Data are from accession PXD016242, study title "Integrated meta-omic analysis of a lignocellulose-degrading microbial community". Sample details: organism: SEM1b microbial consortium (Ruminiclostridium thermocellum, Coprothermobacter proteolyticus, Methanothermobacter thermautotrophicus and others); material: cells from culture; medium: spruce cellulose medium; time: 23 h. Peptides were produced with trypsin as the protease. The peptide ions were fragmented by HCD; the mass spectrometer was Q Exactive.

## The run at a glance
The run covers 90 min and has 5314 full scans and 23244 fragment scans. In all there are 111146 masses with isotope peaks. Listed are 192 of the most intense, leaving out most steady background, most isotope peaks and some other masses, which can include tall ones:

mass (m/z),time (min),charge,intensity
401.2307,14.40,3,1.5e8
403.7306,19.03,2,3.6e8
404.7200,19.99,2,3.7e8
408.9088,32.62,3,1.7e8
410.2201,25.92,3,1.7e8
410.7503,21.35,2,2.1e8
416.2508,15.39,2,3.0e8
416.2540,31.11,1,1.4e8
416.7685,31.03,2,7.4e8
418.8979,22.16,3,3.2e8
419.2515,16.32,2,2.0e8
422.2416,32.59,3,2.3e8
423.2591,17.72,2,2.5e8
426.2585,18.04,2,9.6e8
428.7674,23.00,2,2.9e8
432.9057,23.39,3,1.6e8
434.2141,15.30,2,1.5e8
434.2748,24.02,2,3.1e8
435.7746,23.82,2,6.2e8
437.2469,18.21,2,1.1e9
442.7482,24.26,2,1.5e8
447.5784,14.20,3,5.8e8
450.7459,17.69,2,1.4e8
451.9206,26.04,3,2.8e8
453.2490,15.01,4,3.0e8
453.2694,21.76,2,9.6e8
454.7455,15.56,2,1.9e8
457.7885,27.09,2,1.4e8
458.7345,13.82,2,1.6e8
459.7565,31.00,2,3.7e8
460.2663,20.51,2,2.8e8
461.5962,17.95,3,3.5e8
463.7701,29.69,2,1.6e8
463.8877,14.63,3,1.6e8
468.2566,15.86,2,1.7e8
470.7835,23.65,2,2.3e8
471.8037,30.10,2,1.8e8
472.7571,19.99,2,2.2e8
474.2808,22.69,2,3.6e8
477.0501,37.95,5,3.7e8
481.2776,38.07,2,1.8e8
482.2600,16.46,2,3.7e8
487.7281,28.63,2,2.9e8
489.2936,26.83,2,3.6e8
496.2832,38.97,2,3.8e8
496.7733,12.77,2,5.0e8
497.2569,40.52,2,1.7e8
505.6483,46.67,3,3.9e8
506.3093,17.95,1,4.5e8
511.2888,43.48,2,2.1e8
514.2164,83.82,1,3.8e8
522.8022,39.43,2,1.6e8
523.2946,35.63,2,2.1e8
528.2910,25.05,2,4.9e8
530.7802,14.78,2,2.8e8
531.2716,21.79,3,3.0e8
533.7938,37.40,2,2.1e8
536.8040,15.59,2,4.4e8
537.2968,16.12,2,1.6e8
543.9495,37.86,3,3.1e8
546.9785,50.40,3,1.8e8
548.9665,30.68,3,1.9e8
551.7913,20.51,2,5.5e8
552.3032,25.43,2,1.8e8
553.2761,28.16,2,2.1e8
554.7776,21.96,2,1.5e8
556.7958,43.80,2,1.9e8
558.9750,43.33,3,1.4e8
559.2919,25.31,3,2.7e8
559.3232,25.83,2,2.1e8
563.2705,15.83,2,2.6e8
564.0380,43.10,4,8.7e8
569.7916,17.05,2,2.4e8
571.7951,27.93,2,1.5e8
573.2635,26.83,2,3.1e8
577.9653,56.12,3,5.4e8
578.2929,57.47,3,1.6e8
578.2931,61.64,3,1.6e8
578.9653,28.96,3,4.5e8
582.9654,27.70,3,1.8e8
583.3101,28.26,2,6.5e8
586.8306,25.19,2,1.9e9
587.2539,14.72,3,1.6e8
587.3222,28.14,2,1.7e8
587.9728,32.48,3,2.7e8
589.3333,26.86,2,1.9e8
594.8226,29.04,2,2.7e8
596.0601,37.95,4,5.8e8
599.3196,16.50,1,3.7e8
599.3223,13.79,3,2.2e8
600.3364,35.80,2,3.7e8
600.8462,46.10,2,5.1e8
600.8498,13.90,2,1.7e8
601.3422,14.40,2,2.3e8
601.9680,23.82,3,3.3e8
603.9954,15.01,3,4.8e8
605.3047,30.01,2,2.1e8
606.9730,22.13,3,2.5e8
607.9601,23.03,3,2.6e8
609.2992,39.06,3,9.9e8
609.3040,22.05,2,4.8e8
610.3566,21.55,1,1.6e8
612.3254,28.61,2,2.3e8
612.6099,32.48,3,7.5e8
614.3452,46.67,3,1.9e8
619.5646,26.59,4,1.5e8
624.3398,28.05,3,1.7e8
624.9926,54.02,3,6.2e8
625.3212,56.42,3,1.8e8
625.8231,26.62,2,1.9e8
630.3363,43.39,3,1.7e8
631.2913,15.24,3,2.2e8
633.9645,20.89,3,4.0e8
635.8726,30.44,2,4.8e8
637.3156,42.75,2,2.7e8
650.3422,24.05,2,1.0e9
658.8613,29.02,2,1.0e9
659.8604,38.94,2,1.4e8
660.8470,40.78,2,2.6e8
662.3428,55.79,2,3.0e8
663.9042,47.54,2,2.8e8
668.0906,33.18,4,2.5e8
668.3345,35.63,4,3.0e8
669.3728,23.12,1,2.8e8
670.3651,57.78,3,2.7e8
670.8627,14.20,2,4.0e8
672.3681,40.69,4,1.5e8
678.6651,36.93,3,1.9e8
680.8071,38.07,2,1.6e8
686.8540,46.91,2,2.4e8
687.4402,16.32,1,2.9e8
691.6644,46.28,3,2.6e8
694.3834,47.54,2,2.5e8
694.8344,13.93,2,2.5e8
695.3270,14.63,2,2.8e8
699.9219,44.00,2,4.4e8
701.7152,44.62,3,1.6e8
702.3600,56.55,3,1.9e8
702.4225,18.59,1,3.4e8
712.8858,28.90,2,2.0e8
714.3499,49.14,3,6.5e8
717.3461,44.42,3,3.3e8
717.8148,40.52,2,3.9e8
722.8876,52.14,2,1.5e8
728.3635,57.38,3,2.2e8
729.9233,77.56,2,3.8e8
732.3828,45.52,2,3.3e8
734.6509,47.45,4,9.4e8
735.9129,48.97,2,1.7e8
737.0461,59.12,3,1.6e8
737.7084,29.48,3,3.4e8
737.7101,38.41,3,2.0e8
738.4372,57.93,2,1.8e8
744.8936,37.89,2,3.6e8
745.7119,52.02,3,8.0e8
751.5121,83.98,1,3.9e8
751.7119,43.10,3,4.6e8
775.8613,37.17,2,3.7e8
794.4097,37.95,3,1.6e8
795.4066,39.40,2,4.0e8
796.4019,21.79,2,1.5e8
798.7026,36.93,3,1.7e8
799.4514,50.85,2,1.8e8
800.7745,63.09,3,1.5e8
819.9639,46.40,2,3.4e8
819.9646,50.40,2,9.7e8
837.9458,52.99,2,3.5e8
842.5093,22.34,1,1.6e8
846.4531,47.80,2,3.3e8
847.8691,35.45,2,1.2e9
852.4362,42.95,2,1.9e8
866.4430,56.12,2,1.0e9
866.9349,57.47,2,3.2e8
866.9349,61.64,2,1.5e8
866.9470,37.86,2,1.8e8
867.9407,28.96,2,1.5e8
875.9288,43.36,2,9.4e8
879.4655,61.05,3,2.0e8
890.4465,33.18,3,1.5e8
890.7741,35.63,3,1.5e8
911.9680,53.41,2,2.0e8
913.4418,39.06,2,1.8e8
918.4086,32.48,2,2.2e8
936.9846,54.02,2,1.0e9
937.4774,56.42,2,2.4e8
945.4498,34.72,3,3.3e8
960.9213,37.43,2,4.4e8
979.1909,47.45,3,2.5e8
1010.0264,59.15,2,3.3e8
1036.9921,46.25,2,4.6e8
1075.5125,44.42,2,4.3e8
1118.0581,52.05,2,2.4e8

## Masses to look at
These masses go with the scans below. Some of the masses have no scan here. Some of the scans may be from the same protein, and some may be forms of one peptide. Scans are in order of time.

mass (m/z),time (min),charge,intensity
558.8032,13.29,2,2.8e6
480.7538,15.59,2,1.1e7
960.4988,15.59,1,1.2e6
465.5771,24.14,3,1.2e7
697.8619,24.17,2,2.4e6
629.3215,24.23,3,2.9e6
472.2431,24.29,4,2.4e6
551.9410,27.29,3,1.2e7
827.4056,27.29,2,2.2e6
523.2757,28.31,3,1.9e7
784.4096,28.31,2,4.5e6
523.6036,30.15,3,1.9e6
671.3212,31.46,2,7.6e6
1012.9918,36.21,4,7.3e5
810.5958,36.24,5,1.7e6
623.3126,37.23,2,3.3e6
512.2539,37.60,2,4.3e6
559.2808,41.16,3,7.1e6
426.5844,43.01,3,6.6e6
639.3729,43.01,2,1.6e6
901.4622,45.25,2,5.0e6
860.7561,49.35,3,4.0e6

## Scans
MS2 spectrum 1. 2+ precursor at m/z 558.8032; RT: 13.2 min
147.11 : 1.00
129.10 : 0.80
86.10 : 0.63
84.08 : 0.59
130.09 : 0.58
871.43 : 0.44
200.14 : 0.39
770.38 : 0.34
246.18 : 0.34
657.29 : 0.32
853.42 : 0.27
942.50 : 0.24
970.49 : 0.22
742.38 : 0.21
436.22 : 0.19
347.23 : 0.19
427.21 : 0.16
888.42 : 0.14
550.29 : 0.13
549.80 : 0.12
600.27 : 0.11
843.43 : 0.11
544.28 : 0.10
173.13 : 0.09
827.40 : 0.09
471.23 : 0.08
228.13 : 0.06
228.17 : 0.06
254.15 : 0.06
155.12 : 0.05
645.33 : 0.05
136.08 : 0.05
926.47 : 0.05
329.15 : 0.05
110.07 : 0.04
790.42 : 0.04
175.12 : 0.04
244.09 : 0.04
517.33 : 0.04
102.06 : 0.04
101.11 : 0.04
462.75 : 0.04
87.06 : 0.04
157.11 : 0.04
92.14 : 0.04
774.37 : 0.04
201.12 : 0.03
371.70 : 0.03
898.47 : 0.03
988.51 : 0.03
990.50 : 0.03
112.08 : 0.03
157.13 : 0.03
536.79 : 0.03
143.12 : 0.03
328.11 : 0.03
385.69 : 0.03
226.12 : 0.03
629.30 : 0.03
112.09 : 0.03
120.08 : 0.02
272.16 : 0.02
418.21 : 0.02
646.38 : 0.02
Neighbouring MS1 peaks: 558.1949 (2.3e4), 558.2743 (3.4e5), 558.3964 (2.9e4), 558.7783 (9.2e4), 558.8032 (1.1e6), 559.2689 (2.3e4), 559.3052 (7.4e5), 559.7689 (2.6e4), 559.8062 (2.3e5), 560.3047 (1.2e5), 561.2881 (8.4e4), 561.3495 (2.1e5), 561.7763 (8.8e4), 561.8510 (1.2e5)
Hits:
  RANEEGITVK: 99%
Annotated peaks: 84.08 is imm K-NH3, 86.10 is imm L/I, 87.06 is imm N, 101.11 is imm K, 102.06 is imm E, 112.09 is imm R-NH3, 129.10 is y1-H2O, 130.09 is y1-NH3, 147.11 is y1, 173.13 is int(TV-CO), 201.12 is int(TV), 228.17 is y2-H2O, 244.09 is int(NE), 246.18 is y2, 254.15 is int(GIT-H2O), 272.16 is int(GIT), 329.15 is b6++, 347.23 is y3, 385.69 is b7++, 427.21 is b8-H2O++, 436.22 is b8++, 471.23 is b4, 517.33 is y5, 549.80 is parent-H2O++, 550.29 is parent-NH3++, 600.27 is b5, 629.30 is a6, 646.38 is y6, 657.29 is b6, 742.38 is a7, 770.38 is b7, 843.43 is a8, 853.42 is b8-H2O, 871.43 is b8, 942.50 is a9, 970.49 is b9

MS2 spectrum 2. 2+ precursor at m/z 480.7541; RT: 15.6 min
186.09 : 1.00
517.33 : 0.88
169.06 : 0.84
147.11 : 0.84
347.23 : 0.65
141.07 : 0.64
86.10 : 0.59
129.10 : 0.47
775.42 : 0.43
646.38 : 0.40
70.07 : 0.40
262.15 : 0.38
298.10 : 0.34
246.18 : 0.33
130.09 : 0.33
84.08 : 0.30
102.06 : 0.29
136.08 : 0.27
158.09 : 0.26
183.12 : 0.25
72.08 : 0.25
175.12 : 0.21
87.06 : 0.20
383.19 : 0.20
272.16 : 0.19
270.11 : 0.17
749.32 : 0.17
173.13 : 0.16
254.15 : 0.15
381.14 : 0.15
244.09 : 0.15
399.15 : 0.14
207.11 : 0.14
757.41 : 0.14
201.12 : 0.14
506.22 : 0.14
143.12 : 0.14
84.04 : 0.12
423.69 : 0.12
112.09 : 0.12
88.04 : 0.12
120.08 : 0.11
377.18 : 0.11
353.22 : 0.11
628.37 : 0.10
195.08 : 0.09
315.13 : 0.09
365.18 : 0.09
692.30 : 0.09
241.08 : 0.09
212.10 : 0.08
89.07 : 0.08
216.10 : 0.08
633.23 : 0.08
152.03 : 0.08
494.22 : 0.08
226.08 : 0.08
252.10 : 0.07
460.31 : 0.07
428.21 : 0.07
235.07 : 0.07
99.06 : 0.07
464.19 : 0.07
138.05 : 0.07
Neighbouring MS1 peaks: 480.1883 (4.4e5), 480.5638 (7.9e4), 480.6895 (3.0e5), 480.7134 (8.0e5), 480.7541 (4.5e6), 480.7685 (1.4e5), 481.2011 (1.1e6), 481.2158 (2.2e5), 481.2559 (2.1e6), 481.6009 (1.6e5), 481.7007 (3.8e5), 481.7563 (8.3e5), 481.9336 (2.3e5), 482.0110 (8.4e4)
Against scan 1, this peptide measures about 156.10 Da lighter. The peaks in common include that scan's y1, y2, y3, y5 and y6. Shifted by that mass: scan 1's b4 to 315.13 (b3 here).
Hits:
  ANEEGITVK: 99%
Annotated peaks: 72.08 is imm V, 84.04 is imm E-H2O, 84.08 is imm K-NH3, 86.10 is imm L/I, 87.06 is imm N, 102.06 is imm E, 129.10 is y1-H2O, 130.09 is y1-NH3, 147.11 is y1, 158.09 is a2, 169.06 is b2-NH3, 173.13 is int(TV-CO), 186.09 is b2, 201.12 is int(TV), 216.10 is int(NE-CO), 226.08 is int(NE-H2O), 244.09 is int(NE), 246.18 is y2, 254.15 is int(GIT-H2O), 272.16 is int(GIT), 298.10 is b3-NH3, 315.13 is b3, 347.23 is y3, 460.31 is y4, 517.33 is y5, 628.37 is y6-H2O, 646.38 is y6, 757.41 is y7-H2O, 775.42 is y7

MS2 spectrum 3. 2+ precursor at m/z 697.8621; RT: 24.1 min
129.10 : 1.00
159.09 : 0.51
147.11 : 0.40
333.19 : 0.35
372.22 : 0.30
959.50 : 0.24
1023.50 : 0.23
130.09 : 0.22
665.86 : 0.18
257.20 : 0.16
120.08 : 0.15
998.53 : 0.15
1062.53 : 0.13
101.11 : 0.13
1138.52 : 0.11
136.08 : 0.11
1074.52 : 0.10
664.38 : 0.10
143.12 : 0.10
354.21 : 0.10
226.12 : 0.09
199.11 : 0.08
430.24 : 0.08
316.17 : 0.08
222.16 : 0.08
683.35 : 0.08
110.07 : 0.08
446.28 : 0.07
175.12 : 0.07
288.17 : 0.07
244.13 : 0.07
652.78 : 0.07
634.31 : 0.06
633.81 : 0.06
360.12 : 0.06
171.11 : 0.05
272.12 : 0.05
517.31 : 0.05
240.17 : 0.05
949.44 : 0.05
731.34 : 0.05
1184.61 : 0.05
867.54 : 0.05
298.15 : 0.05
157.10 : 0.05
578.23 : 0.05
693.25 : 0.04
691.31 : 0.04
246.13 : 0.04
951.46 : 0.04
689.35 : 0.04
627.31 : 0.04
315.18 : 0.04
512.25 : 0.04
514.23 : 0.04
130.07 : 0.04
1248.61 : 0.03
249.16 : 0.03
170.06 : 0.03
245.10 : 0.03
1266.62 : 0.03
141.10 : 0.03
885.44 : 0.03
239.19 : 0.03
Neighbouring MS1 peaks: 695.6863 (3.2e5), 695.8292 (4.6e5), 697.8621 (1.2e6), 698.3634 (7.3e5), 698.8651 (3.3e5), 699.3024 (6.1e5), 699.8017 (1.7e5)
Hits:
  KKDPM[Oxidation]DFALWK: 99%
Annotated peaks: 101.11 is a1, 120.08 is imm F, 129.10 is y1-H2O, 130.09 is y1-NH3, 147.11 is y1, 159.09 is imm W, 239.19 is b2-H2O, 240.17 is b2-NH3, 244.13 is int(KD), 245.10 is int(PM[Oxidation]), 257.20 is b2, 315.18 is y2-H2O, 316.17 is y2-NH3, 333.19 is y2, 354.21 is b3-H2O, 360.12 is int(DPM[Oxidation]), 372.22 is b3, 446.28 is y3, 512.25 is y8++, 517.31 is y4, 578.23 is int(PM[Oxidation]DFA), 633.81 is y10++, 634.31 is y10++ 13C, 664.38 is y5, 665.86 is parent-CH4SO++, 689.35 is parent-NH3++, 691.31 is int(PM[Oxidation]DFAL), 731.34 is b6, 885.44 is b8-CH4SO, 949.44 is b8, 959.50 is y8-CH4SO, 998.53 is b9-CH4SO, 1023.50 is y8, 1062.53 is b9, 1074.52 is y9-CH4SO, 1138.52 is y9, 1184.61 is b10-CH4SO, 1248.61 is b10, 1266.62 is y10

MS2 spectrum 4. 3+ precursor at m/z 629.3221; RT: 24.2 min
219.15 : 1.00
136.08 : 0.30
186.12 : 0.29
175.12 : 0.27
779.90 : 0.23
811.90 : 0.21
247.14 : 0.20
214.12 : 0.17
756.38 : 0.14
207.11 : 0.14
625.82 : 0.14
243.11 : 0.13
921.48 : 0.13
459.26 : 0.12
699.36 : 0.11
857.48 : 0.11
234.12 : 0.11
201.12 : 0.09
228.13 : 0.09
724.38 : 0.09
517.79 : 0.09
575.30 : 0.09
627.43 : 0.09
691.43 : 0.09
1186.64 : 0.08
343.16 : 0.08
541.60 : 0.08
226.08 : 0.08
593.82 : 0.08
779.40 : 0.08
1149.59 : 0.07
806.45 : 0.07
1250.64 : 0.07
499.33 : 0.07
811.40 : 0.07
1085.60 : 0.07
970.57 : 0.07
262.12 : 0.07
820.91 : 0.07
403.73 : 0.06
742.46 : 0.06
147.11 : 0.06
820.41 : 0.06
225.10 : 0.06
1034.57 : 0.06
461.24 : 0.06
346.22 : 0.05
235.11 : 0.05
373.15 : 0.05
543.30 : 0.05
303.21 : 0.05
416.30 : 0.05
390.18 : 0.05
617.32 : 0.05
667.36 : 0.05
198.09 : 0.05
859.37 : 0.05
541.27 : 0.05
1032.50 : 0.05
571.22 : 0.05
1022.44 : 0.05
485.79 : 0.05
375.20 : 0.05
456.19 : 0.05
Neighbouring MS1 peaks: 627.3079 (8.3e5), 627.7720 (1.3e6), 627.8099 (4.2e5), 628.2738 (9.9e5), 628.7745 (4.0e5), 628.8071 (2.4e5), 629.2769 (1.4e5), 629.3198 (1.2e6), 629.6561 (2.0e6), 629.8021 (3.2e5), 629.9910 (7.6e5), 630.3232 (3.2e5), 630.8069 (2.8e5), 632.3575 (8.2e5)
Hits:
  FVQNFTDIDDKM[Oxidation]IKR: 99%
Annotated peaks: 175.12 is y1, 219.15 is a2, 228.13 is int(VQ), 234.12 is int(NF-CO), 243.11 is int(QN), 247.14 is b2, 262.12 is int(NF), 303.21 is y2, 346.22 is y5++, 375.20 is b3, 390.18 is int(QNF), 403.73 is y6++, 416.30 is y3, 461.24 is y7++, 485.79 is y8-CH4SO++, 499.33 is y4-CH4SO, 517.79 is y8++, 543.30 is y9-CH4SO++, 575.30 is y9++, 593.82 is y10-CH4SO++, 625.82 is y10++, 627.43 is y5-CH4SO, 667.36 is y11-CH4SO++, 691.43 is y5, 699.36 is y11++, 724.38 is y12-CH4SO++, 742.46 is y6-CH4SO, 756.38 is y12++, 806.45 is y6, 811.40 is y13-H2O++, 811.90 is y13-NH3++, 820.41 is y13++, 820.91 is y13++ 13C, 857.48 is y7-CH4SO, 921.48 is y7, 970.57 is y8-CH4SO, 1034.57 is y8, 1085.60 is y9-CH4SO, 1149.59 is y9, 1186.64 is y10-CH4SO, 1250.64 is y10

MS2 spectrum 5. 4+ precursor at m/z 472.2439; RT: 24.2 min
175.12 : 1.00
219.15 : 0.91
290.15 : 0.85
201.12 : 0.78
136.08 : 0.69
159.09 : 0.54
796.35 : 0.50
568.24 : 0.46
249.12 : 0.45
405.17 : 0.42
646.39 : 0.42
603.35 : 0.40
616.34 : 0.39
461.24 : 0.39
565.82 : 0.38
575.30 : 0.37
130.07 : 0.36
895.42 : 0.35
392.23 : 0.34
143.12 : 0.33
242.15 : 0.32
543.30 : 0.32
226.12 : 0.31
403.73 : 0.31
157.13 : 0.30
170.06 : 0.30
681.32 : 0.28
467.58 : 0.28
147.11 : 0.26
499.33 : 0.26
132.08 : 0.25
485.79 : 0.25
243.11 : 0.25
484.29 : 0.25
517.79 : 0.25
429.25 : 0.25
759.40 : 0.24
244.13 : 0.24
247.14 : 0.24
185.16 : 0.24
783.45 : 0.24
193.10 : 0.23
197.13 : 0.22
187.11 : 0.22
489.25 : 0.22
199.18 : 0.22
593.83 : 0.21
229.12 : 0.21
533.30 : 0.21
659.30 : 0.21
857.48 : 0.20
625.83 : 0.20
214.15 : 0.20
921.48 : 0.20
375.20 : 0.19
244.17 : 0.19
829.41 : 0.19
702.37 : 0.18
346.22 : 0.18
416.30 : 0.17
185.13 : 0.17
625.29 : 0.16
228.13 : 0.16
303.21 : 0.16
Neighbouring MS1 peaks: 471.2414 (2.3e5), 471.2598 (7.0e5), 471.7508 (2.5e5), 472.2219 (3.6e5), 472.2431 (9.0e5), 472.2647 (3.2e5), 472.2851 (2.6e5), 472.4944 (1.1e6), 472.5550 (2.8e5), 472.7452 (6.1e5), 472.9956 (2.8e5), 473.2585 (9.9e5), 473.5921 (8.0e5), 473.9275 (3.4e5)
The same neutral mass as scan 4, in a different charge state and at about the same time. Recurring here: scan 4's y2, y3, y5++, y6++, y7, y7++, y8++ and y9++.
Hits:
  FVQNFTDIDDKM[Oxidation]IKR: 99%
Annotated peaks: 175.12 is y1, 219.15 is a2, 247.14 is b2, 303.21 is y2, 346.22 is y5++, 375.20 is b3, 403.73 is y6++, 416.30 is y3, 429.25 is y7-CH4SO++, 461.24 is y7++, 485.79 is y8-CH4SO++, 489.25 is b4, 499.33 is y4-CH4SO, 517.79 is y8++, 543.30 is y9-CH4SO++, 575.30 is y9++, 857.48 is y7-CH4SO, 921.48 is y7
Probably co-isolated: FEDKVDLYDDR, charge 3, m/z 472.22; its peaks: 290.15 is y2, 405.17 is y3, 568.24 is y4, 681.32 is y5, 796.35 is y6, 895.42 is y7

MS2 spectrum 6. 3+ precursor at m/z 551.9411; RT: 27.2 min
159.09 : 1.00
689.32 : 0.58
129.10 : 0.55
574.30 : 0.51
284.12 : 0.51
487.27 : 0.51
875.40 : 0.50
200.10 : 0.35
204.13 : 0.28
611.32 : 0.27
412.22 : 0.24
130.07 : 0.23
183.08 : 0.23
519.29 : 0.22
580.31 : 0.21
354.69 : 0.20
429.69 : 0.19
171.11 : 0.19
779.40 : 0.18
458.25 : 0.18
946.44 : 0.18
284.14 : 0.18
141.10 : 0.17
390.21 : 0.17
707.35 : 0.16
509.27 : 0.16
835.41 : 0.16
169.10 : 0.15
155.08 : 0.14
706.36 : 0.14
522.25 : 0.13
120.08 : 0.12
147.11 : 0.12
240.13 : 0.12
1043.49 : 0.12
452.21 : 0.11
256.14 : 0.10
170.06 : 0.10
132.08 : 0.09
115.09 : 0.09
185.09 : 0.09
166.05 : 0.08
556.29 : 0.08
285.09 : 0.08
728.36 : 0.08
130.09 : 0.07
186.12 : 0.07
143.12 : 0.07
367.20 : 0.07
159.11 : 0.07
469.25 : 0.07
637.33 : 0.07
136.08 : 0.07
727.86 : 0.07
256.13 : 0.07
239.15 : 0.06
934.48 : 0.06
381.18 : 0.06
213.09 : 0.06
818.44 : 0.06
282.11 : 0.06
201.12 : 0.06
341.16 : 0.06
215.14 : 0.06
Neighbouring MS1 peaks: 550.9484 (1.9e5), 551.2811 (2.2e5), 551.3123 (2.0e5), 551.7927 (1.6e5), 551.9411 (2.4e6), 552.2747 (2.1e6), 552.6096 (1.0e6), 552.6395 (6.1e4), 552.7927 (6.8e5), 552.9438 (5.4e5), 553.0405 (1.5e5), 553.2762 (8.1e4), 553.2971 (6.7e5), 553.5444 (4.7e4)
Hits:
  AQKPGEPAWDSPWGK: 99%
Annotated peaks: 129.10 is y1-H2O, 130.09 is y1-NH3, 141.10 is int(PA-CO), 147.11 is y1, 155.08 is int(PG), 159.09 is imm W, 169.10 is int(PA), 183.08 is b2-NH3, 185.09 is int(SP), 186.12 is y2-H2O, 200.10 is b2, 204.13 is y2, 256.14 is int(PW-CO), 284.12 is int(PGE), 284.14 is int(PW), 341.16 is int(PWG), 354.69 is b7++, 381.18 is int(PGEP), 390.21 is y3, 412.22 is int(KPGE), 429.69 is y7-NH3++, 452.21 is int(PGEPA), 469.25 is y4-H2O, 487.27 is y4, 522.25 is y9++, 556.29 is y5-H2O, 574.30 is y5, 611.32 is b6, 689.32 is y6, 727.86 is y13++, 728.36 is y13++ 13C, 779.40 is b8, 875.40 is y7, 946.44 is y8, 1043.49 is y9

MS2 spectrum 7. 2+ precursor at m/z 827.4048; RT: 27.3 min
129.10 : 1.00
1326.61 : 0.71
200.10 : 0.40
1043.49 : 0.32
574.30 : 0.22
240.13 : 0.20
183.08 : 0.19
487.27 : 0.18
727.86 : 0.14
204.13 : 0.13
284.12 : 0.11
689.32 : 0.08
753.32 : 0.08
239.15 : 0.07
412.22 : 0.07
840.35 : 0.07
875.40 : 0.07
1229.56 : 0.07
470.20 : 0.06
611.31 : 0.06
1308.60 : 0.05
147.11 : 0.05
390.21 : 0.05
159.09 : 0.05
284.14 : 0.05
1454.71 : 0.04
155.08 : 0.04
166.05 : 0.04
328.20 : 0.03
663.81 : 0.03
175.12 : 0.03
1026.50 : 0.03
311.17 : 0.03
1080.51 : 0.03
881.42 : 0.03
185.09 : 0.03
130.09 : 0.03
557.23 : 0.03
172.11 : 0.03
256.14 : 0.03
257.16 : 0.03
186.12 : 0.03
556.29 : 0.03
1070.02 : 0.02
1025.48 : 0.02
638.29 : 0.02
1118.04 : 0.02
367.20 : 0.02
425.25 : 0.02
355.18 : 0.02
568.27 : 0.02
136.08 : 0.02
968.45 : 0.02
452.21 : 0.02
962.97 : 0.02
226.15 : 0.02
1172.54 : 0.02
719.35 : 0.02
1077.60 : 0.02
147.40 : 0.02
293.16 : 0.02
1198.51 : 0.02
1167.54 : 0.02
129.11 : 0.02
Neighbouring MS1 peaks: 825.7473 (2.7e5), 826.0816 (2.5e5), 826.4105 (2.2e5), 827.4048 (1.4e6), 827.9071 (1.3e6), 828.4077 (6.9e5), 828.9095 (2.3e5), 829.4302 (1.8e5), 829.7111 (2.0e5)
Same neutral mass as scan 6, in a different charge state and at about the same time. Shared peaks include scan 6's y2, y3, y4, y5, y6, y7, y9 and y13++.
Hits:
  AQKPGEPAWDSPWGK: 99%
Annotated peaks: 129.10 is y1-H2O, 130.09 is y1-NH3, 147.11 is y1, 155.08 is int(PG), 159.09 is imm W, 172.11 is a2, 183.08 is b2-NH3, 185.09 is int(SP), 186.12 is y2-H2O, 200.10 is b2, 204.13 is y2, 226.15 is int(KP), 256.14 is int(PW-CO), 257.16 is int(QK), 284.12 is int(PGE), 284.14 is int(PW), 311.17 is b3-NH3, 328.20 is b3, 355.18 is int(PAW), 390.21 is y3, 412.22 is int(KPGE), 425.25 is b4, 452.21 is int(PGEPA), 470.20 is int(PAWD), 487.27 is y4, 556.29 is y5-H2O, 557.23 is int(PAWDS), 574.30 is y5, 611.31 is b6, 638.29 is int(PGEPAW), 663.81 is y12++, 689.32 is y6, 719.35 is y13-NH3++, 727.86 is y13++, 875.40 is y7, 1025.48 is y9-H2O, 1043.49 is y9, 1080.51 is b10, 1167.54 is b11, 1172.54 is y10, 1229.56 is y11, 1308.60 is y12-H2O, 1326.61 is y12, 1454.71 is y13

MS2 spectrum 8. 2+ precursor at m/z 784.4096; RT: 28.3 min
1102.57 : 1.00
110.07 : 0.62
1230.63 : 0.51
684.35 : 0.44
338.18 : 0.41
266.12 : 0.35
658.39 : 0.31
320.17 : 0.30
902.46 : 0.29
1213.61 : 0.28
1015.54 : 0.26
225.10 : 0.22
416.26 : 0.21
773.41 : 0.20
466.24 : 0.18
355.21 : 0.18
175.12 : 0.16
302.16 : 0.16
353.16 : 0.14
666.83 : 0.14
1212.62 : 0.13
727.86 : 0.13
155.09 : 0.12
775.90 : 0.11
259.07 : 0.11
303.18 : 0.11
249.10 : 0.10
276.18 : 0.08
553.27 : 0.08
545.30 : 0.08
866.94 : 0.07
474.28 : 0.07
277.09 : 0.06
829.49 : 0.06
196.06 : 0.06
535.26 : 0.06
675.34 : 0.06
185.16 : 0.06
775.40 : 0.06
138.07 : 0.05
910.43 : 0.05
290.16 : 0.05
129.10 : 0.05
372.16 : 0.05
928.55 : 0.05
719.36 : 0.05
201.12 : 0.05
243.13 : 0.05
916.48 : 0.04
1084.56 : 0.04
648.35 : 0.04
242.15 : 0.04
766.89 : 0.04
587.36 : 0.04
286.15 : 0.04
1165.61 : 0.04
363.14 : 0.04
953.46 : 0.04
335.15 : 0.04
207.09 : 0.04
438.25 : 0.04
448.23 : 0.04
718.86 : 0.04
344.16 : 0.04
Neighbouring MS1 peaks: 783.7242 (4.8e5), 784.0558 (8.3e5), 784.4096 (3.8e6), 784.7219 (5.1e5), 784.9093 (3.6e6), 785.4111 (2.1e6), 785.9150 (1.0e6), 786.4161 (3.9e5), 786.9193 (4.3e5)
Hits:
  LSHQSLEDLELGAR: 99%
Annotated peaks: 110.07 is imm H, 175.12 is y1, 201.12 is b2, 207.09 is int(SH-H2O), 225.10 is int(SH), 242.15 is int(LGA), 243.13 is int(LE), 266.12 is int(HQ), 286.15 is y3-NH3, 303.18 is y3, 320.17 is b3-H2O, 335.15 is int(SHQ-H2O), 338.18 is b3, 353.16 is int(SHQ), 416.26 is y4, 438.25 is a4, 448.23 is b4-H2O, 466.24 is b4, 535.26 is b5-H2O, 545.30 is y5, 553.27 is b5, 648.35 is b6-H2O, 658.39 is y6, 675.34 is y12-H2O++, 684.35 is y12++, 718.86 is y13-H2O++, 719.36 is y13-H2O++ 13C, 727.86 is y13++, 773.41 is y7, 775.40 is parent-H2O++, 775.90 is parent-NH3++, 902.46 is y8, 910.43 is b8, 1015.54 is y9, 1084.56 is y10-H2O, 1102.57 is y10, 1212.62 is y11-H2O, 1213.61 is y11-NH3, 1230.63 is y11

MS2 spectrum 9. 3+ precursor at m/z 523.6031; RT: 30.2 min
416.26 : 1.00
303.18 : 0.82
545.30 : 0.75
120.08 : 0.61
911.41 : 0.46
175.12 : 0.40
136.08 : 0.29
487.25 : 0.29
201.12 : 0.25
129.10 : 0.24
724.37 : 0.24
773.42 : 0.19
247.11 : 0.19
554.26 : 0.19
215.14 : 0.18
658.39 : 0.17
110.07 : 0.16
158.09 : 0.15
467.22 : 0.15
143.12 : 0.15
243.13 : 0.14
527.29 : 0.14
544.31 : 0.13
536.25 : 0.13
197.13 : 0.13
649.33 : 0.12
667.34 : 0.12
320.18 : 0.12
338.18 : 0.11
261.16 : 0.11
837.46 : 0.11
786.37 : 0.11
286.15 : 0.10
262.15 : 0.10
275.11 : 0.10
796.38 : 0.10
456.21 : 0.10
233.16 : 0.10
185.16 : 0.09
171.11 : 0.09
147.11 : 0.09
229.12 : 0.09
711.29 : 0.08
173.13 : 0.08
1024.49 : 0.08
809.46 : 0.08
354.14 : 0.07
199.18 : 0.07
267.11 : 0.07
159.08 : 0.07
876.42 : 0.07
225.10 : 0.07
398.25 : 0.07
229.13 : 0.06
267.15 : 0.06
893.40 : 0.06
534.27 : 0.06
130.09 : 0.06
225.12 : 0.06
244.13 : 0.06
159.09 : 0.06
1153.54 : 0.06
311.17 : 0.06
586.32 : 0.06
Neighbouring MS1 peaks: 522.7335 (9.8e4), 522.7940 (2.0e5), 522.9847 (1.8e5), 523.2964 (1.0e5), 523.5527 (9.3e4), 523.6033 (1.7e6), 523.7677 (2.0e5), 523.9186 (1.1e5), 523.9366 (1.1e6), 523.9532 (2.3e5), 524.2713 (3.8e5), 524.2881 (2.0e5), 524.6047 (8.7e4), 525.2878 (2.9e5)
Relative to scan 8, the neutral mass is about 0.98 Da heavier. Recurring here: scan 8's b2, b3, y1, y3, y4, y5, y6 and y7. Moved by the same mass: scan 8's b4 to 467.22, b5 to 554.26, b8 to 911.41.
Hits:
  LSHQ[Deamidated]SLEDLELGAR: 99%
Annotated peaks: 110.07 is imm H, 143.12 is int(LG-CO), 158.09 is y1-NH3, 171.11 is int(LG), 173.13 is a2, 175.12 is y1, 201.12 is b2, 215.14 is int(LE-CO), 225.10 is int(SH), 225.12 is int(LE-H2O), 229.12 is int(DL), 229.13 is y2-NH3, 243.13 is int(LE), 267.11 is int(HQ[Deamidated]), 286.15 is y3-NH3, 303.18 is y3, 320.18 is b3-H2O, 338.18 is b3, 354.14 is int(SHQ[Deamidated]), 398.25 is y4-H2O, 416.26 is y4, 456.21 is b8++, 467.22 is b4, 527.29 is y5-H2O, 536.25 is b5-H2O, 545.30 is y5, 554.26 is b5, 649.33 is b6-H2O, 658.39 is y6, 667.34 is b6, 773.42 is y7, 796.38 is b7, 893.40 is b8-H2O, 911.41 is b8, 1024.49 is b9, 1153.54 is b10

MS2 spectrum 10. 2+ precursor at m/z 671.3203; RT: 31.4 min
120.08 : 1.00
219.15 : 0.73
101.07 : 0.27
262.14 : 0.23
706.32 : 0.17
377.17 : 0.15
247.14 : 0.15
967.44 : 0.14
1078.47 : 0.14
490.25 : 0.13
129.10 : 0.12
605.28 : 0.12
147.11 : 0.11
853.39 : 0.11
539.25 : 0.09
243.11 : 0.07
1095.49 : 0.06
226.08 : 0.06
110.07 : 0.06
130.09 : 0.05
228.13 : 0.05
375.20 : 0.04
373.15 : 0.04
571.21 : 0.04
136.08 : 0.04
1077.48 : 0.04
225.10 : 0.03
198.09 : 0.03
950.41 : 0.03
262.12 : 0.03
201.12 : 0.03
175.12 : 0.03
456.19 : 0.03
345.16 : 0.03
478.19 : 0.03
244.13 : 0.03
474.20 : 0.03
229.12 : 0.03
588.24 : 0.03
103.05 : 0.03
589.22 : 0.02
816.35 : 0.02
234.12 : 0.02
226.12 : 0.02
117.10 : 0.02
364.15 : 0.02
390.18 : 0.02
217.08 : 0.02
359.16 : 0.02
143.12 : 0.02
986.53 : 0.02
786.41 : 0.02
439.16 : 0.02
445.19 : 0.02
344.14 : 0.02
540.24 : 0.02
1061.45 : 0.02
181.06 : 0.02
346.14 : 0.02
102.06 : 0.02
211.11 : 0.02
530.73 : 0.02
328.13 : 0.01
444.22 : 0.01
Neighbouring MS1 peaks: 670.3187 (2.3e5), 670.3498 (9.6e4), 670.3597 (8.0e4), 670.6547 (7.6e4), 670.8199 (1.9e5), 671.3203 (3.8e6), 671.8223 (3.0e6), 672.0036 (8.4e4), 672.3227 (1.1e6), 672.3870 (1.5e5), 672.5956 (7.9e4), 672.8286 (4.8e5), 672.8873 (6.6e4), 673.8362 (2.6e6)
Relative to scan 4, this peptide measures about 544.32 Da lighter. Recurring here: that scan's b2 and b3. Shifted by that mass: that scan's y5 to 147.11 (y1 here), y6 to 262.14 (y2 here), y7 to 377.17 (y3 here), y8 to 490.25 (y4 here), y9 to 605.28 (y5 here).
Hits:
  FVQNFTDIDDK: 99%
Annotated peaks: 101.07 is imm Q, 120.08 is imm F, 129.10 is y1-H2O, 130.09 is y1-NH3, 147.11 is y1, 201.12 is int(DI-CO), 217.08 is int(TD), 219.15 is a2, 228.13 is int(VQ), 229.12 is int(DI), 234.12 is int(NF-CO), 243.11 is int(QN), 244.13 is y2-H2O, 247.14 is b2, 262.12 is int(NF), 262.14 is y2, 344.14 is int(DID), 345.16 is y6-NH3++, 346.14 is int(FTD-H2O), 359.16 is y3-H2O, 364.15 is int(FTD), 375.20 is b3, 377.17 is y3, 390.18 is int(QNF), 445.19 is int(TDID), 478.19 is int(NFTD), 490.25 is y4, 539.25 is y9-H2O++, 605.28 is y5, 706.32 is y6, 853.39 is y7, 950.41 is y8-NH3, 967.44 is y8, 1077.48 is y9-H2O, 1078.47 is y9-NH3, 1095.49 is y9

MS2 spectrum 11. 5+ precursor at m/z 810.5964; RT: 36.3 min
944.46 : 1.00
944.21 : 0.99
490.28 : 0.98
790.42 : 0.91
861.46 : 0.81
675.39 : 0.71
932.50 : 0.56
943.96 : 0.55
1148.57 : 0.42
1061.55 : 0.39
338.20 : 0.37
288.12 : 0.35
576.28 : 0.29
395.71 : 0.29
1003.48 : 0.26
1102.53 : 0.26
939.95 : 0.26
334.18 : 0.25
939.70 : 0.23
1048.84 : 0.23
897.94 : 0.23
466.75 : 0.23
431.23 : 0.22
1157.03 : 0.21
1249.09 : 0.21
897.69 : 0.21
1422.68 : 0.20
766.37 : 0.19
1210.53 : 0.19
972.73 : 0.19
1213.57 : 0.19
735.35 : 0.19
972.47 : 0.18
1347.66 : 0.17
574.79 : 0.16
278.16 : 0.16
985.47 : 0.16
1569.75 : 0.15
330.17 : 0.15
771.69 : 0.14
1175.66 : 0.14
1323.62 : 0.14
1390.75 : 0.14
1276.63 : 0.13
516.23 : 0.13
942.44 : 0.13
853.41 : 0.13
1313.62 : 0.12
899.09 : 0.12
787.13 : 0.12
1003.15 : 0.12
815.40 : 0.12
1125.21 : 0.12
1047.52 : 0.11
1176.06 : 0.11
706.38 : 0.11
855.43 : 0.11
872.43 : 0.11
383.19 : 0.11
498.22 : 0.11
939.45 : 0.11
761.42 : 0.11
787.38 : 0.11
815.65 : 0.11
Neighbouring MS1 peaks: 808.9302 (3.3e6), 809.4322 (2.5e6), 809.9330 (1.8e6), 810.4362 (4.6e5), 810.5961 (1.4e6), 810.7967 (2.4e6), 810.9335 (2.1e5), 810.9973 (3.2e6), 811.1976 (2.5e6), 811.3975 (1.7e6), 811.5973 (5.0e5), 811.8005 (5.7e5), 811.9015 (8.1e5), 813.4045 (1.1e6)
Hits:
  YLGETIDIHSGGQDLVFPHHENEIAQSEAAN[Deamidated]GKPFAR: 90%
Annotated peaks: 288.12 is int(GET), 330.17 is int(TID), 334.18 is b3, 338.20 is y6++, 395.71 is y7++, 431.23 is y8++, 466.75 is y9++, 490.28 is y4, 574.79 is y11++, 675.39 is y6, 735.35 is y20+++, 790.42 is y7, 861.46 is y8, 932.50 is y9, 985.47 is y18++, 1003.15 is y28+++, 1003.48 is y28+++ 13C, 1048.84 is y29+++, 1102.53 is y20++, 1148.57 is y11, 1176.06 is y21++, 1276.63 is y12, 1347.66 is y13

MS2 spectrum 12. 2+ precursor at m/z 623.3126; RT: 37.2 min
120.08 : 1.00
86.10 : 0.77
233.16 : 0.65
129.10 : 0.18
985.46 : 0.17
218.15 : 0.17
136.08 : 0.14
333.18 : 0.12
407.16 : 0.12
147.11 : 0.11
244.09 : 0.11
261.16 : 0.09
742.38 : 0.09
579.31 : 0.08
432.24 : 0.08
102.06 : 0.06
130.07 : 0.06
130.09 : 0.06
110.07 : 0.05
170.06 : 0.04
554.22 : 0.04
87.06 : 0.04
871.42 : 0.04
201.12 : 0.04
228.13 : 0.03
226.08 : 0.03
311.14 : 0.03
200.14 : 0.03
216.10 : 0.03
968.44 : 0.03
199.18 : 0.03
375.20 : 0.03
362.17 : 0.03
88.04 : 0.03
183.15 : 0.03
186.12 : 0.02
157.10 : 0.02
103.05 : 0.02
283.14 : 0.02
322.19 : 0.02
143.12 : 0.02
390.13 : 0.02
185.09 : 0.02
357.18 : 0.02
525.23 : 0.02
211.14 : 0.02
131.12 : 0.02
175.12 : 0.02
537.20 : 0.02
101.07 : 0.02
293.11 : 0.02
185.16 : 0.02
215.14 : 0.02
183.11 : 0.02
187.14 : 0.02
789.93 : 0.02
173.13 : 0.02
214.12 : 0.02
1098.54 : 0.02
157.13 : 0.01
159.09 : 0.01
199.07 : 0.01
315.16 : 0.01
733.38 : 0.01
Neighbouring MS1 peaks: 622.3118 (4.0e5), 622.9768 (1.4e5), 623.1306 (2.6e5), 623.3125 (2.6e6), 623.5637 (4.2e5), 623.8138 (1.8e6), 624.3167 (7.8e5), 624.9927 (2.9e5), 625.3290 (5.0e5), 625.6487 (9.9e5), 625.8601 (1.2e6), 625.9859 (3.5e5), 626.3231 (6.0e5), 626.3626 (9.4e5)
Hits:
  FINEYFVDAK: 99%
Annotated peaks: 86.10 is imm L/I, 87.06 is imm N, 88.04 is imm D, 102.06 is imm E, 120.08 is imm F, 129.10 is y1-H2O, 130.09 is y1-NH3, 136.08 is imm Y, 147.11 is y1, 200.14 is y2-H2O, 201.12 is y2-NH3, 216.10 is int(NE-CO), 218.15 is y2, 226.08 is int(NE-H2O), 228.13 is int(IN), 233.16 is a2, 244.09 is int(NE), 261.16 is b2, 283.14 is int(YF-CO), 293.11 is int(EY), 311.14 is int(YF), 315.16 is y3-H2O, 333.18 is y3, 357.18 is int(INE), 362.17 is int(FVD), 375.20 is b3, 407.16 is int(NEY), 432.24 is y4, 525.23 is int(YFVD), 554.22 is int(NEYF), 579.31 is y5, 742.38 is y6, 871.42 is y7, 968.44 is y8-NH3, 985.46 is y8, 1098.54 is y9

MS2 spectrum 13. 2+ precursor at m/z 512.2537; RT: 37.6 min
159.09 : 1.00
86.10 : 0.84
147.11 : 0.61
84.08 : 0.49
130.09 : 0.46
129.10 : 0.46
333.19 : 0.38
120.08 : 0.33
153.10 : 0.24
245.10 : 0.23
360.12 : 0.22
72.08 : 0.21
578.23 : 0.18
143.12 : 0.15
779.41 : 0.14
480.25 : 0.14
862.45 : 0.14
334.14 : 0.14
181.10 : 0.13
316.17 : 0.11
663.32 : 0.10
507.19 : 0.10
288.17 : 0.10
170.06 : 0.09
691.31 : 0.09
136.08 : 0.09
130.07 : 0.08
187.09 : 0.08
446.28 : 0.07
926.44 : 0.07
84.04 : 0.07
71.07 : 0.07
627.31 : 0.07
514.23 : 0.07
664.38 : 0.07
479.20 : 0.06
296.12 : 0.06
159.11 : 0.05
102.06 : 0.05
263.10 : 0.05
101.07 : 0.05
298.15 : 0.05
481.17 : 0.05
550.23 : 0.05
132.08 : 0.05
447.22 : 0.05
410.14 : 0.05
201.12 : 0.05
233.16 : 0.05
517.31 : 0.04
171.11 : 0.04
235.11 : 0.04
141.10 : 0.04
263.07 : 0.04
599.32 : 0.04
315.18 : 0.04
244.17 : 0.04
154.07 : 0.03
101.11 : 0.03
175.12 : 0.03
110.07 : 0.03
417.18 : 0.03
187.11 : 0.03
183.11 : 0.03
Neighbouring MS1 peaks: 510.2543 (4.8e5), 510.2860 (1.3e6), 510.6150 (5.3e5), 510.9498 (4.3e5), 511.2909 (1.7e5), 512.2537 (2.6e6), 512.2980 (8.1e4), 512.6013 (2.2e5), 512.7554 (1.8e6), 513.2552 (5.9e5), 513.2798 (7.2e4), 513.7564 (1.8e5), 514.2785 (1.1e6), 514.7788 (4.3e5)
Against scan 3, the neutral mass is about 371.22 Da lighter. Shared peaks include that scan's y1, y2, y3, y4 and y5. Moved by the same mass: scan 3's b6 to 360.12 (b3 here), b8 to 578.23 (b5 here), b9 to 691.31 (b6 here).
Hits:
  PM[Oxidation]DFALWK: 99%
Annotated peaks: 84.08 is imm K-NH3, 86.10 is imm L/I, 101.11 is imm K, 120.08 is imm F, 129.10 is y1-H2O, 130.09 is y1-NH3, 147.11 is y1, 159.09 is imm W, 181.10 is b2-CH4SO, 235.11 is int(DF-CO), 245.10 is b2, 263.07 is int(M[Oxidation]D), 263.10 is int(DF), 296.12 is b3-CH4SO, 315.18 is y2-H2O, 316.17 is y2-NH3, 333.19 is y2, 334.14 is int(DFA), 360.12 is b3, 410.14 is int(M[Oxidation]DF), 446.28 is y3, 447.22 is int(DFAL), 479.20 is a4, 480.25 is parent-CH4SO++, 481.17 is int(M[Oxidation]DFA), 507.19 is b4, 514.23 is b5-CH4SO, 517.31 is y4, 550.23 is a5, 578.23 is b5, 627.31 is b6-CH4SO, 663.32 is a6, 664.38 is y5, 691.31 is b6, 779.41 is y6, 862.45 is y7-CH4SO, 926.44 is y7

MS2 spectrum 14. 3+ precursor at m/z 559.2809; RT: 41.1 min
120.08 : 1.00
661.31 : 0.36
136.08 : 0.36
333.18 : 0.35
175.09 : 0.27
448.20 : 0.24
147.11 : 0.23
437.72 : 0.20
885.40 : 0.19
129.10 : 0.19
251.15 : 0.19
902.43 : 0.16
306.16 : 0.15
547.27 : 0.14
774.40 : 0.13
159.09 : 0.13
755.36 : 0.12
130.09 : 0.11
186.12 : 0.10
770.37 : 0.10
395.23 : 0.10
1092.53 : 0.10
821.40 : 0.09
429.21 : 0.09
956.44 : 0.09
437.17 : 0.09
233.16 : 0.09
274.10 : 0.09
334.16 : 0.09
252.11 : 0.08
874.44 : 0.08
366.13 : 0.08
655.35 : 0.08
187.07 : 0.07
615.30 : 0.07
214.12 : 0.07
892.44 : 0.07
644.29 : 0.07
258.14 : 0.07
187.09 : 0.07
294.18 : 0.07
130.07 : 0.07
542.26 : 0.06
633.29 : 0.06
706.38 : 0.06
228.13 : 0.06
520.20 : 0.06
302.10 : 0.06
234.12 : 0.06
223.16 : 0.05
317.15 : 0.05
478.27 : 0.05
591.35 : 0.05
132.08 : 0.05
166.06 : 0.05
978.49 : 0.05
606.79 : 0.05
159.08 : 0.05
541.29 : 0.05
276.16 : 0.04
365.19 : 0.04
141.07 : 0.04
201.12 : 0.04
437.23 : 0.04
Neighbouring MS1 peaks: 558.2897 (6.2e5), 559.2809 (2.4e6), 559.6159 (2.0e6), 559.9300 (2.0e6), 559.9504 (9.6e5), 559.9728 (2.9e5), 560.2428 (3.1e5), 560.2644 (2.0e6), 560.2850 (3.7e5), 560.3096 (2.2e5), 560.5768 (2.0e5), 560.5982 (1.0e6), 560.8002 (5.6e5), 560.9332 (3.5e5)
Hits:
  FWLHNGFINVDGEK: 99%
Annotated peaks: 120.08 is imm F, 129.10 is y1-H2O, 130.09 is y1-NH3, 147.11 is y1, 159.08 is int(GE-CO), 159.09 is imm W, 186.12 is int(NV-CO), 187.07 is int(GE), 214.12 is int(NV), 223.16 is int(LH-CO), 228.13 is int(IN), 251.15 is int(LH), 252.11 is int(HN), 258.14 is y2-H2O, 276.16 is y2, 302.10 is int(DGE), 306.16 is a2, 333.18 is y3, 334.16 is b2, 365.19 is int(LHN), 437.23 is int(WLH), 448.20 is y4, 547.27 is y5, 606.79 is y11-NH3++, 615.30 is y11++, 644.29 is y6-NH3, 661.31 is y6, 755.36 is b6, 774.40 is y7, 874.44 is a7, 885.40 is b7-NH3, 902.43 is b7, 978.49 is y9, 1092.53 is y10
Probably co-isolated: YSDALTAADDLM[Oxidation]TFK, charge 3, m/z 559.93; its peaks: 294.18 is y2, 366.13 is b3, 395.23 is y3, 437.17 is b4, 542.26 is y4, 655.35 is y5, 770.37 is y6, 956.44 is y8

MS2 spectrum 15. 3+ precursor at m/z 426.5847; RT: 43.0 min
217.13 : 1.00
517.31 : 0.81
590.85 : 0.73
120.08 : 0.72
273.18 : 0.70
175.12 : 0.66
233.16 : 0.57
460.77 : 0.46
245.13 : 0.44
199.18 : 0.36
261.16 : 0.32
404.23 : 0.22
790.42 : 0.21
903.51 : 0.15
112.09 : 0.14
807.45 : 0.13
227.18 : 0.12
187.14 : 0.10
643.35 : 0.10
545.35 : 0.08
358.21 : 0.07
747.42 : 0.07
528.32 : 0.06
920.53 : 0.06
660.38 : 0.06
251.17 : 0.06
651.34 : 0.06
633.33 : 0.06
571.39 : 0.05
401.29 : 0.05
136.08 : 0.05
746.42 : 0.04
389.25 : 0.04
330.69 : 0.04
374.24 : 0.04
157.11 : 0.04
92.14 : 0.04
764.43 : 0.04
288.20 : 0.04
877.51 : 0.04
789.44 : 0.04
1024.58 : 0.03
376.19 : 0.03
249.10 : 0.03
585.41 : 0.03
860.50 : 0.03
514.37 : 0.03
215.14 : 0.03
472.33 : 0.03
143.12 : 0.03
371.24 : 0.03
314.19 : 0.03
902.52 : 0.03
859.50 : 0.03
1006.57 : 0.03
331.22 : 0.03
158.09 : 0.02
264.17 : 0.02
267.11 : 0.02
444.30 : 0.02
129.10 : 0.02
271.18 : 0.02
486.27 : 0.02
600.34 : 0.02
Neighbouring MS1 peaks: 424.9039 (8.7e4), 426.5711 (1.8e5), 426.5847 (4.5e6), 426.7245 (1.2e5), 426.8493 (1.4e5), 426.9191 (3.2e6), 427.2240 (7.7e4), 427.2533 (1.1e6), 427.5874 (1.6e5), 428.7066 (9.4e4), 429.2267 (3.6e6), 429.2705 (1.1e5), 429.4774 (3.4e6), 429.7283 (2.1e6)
Hits:
  PFIIFDTLRR: 99%
Annotated peaks: 112.09 is imm R-NH3, 120.08 is imm F, 157.11 is y1-H2O, 158.09 is y1-NH3, 175.12 is y1, 187.14 is int(TL-CO), 199.18 is int(II-CO), 215.14 is int(TL), 217.13 is a2, 227.18 is int(II), 233.16 is int(FI-CO), 245.13 is b2, 261.16 is int(FI), 264.17 is y4-H2O++, 273.18 is y4++, 314.19 is y2-NH3, 330.69 is y5++, 331.22 is y2, 358.21 is b3, 371.24 is int(TLR), 374.24 is int(FII), 376.19 is int(IFD), 404.23 is y6++, 444.30 is y3, 460.77 is y7++, 486.27 is int(DTLR), 517.31 is y8++, 528.32 is y4-NH3, 545.35 is y4, 590.85 is y9++, 643.35 is y5-NH3, 660.38 is y5, 789.44 is y6-H2O, 790.42 is y6-NH3, 807.45 is y6, 902.52 is y7-H2O, 903.51 is y7-NH3, 920.53 is y7

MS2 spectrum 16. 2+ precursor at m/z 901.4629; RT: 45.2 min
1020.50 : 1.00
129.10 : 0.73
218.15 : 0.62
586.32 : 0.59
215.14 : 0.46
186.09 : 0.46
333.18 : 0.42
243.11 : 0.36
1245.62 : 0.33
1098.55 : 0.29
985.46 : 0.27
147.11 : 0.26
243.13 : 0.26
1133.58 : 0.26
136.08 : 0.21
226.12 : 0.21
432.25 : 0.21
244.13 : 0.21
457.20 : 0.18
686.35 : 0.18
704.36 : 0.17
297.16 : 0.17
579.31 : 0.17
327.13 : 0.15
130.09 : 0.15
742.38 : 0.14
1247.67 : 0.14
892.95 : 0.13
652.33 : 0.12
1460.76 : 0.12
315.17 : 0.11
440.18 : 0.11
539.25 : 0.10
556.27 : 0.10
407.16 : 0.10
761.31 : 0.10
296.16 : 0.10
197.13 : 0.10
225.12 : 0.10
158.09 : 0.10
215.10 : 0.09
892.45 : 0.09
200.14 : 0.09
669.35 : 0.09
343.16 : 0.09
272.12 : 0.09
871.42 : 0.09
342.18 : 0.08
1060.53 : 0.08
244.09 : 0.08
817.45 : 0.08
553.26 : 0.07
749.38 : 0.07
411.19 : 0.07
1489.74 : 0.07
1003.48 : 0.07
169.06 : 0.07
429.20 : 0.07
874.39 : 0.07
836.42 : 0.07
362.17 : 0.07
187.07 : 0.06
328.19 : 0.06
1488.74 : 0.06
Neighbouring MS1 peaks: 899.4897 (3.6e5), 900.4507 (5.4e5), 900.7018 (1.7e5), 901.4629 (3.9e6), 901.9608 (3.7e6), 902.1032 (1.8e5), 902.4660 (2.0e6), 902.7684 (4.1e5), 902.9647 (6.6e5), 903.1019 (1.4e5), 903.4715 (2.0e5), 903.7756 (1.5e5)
Relative to scan 12, the neutral mass is about 556.30 Da heavier. The peaks in common include scan 12's y2, y3, y4, y5, y6, y7, y8 and y9. Moved by the same mass: scan 12's b2 to 817.45 (b7 here).
Hits:
  ELADKFINEYFVDAK: 90%
Annotated peaks: 129.10 is y1-H2O, 130.09 is y1-NH3, 136.08 is imm Y, 147.11 is y1, 187.07 is int(AD), 200.14 is y2-H2O, 215.10 is int(VD), 215.14 is a2, 218.15 is y2, 225.12 is b2-H2O, 243.13 is b2, 244.09 is int(NE), 244.13 is int(DK), 296.16 is b3-H2O, 315.17 is y3-H2O, 333.18 is y3, 362.17 is int(FVD), 407.16 is int(NEY), 411.19 is b4-H2O, 429.20 is b4, 432.25 is y4, 440.18 is int(EYF), 539.25 is int(EYFV), 579.31 is y5, 686.35 is b6-H2O, 704.36 is b6, 742.38 is y6, 817.45 is b7, 871.42 is y7, 892.45 is parent-H2O++, 892.95 is parent-NH3++, 985.46 is y8, 1060.53 is b9, 1098.55 is y9, 1245.62 is y10, 1488.74 is y12, 1489.74 is y12 13C

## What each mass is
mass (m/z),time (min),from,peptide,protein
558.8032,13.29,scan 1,RANEEGITVK,cysS
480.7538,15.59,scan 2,ANEEGITVK,cysS
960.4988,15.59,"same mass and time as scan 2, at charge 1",ANEEGITVK,cysS
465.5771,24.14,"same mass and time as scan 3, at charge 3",KKDPM[Oxidation]DFALWK,cysS
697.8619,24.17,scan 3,KKDPM[Oxidation]DFALWK,cysS
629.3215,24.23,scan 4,FVQNFTDIDDKM[Oxidation]IKR,cysS
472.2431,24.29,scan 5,FVQNFTDIDDKM[Oxidation]IKR,cysS
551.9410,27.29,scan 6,AQKPGEPAWDSPWGK,cysS
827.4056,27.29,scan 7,AQKPGEPAWDSPWGK,cysS
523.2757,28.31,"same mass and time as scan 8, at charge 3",LSHQSLEDLELGAR,cysS
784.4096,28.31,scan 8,LSHQSLEDLELGAR,cysS
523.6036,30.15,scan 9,LSHQ[Deamidated]SLEDLELGAR,cysS
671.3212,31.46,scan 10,FVQNFTDIDDK,cysS
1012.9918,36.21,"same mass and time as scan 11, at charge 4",YLGETIDIHSGGQDLVFPHHENEIAQSEAAN[Deamidated]GKPFAR,cysS
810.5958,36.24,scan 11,YLGETIDIHSGGQDLVFPHHENEIAQSEAAN[Deamidated]GKPFAR,cysS
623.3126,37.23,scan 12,FINEYFVDAK,cysS
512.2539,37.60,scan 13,PM[Oxidation]DFALWK,cysS
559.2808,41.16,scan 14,FWLHNGFINVDGEK,cysS
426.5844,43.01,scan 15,PFIIFDTLRR,cysS
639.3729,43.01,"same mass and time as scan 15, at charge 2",PFIIFDTLRR,cysS
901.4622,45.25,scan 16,ELADKFINEYFVDAK,cysS
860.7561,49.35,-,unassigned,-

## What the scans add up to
- Scans 1, 2, 3, 4, 5, 6, 7, 8, 9, 10, 11, 12, 13, 14, 15 and 16: 13 peptides of Cysteine--tRNA ligase (cysS, A3DH43, Acetivibrio thermocellus). These scans cover residues 42-51, 62-100, 153-166, 173-198 and 214-264 of its 468 residues.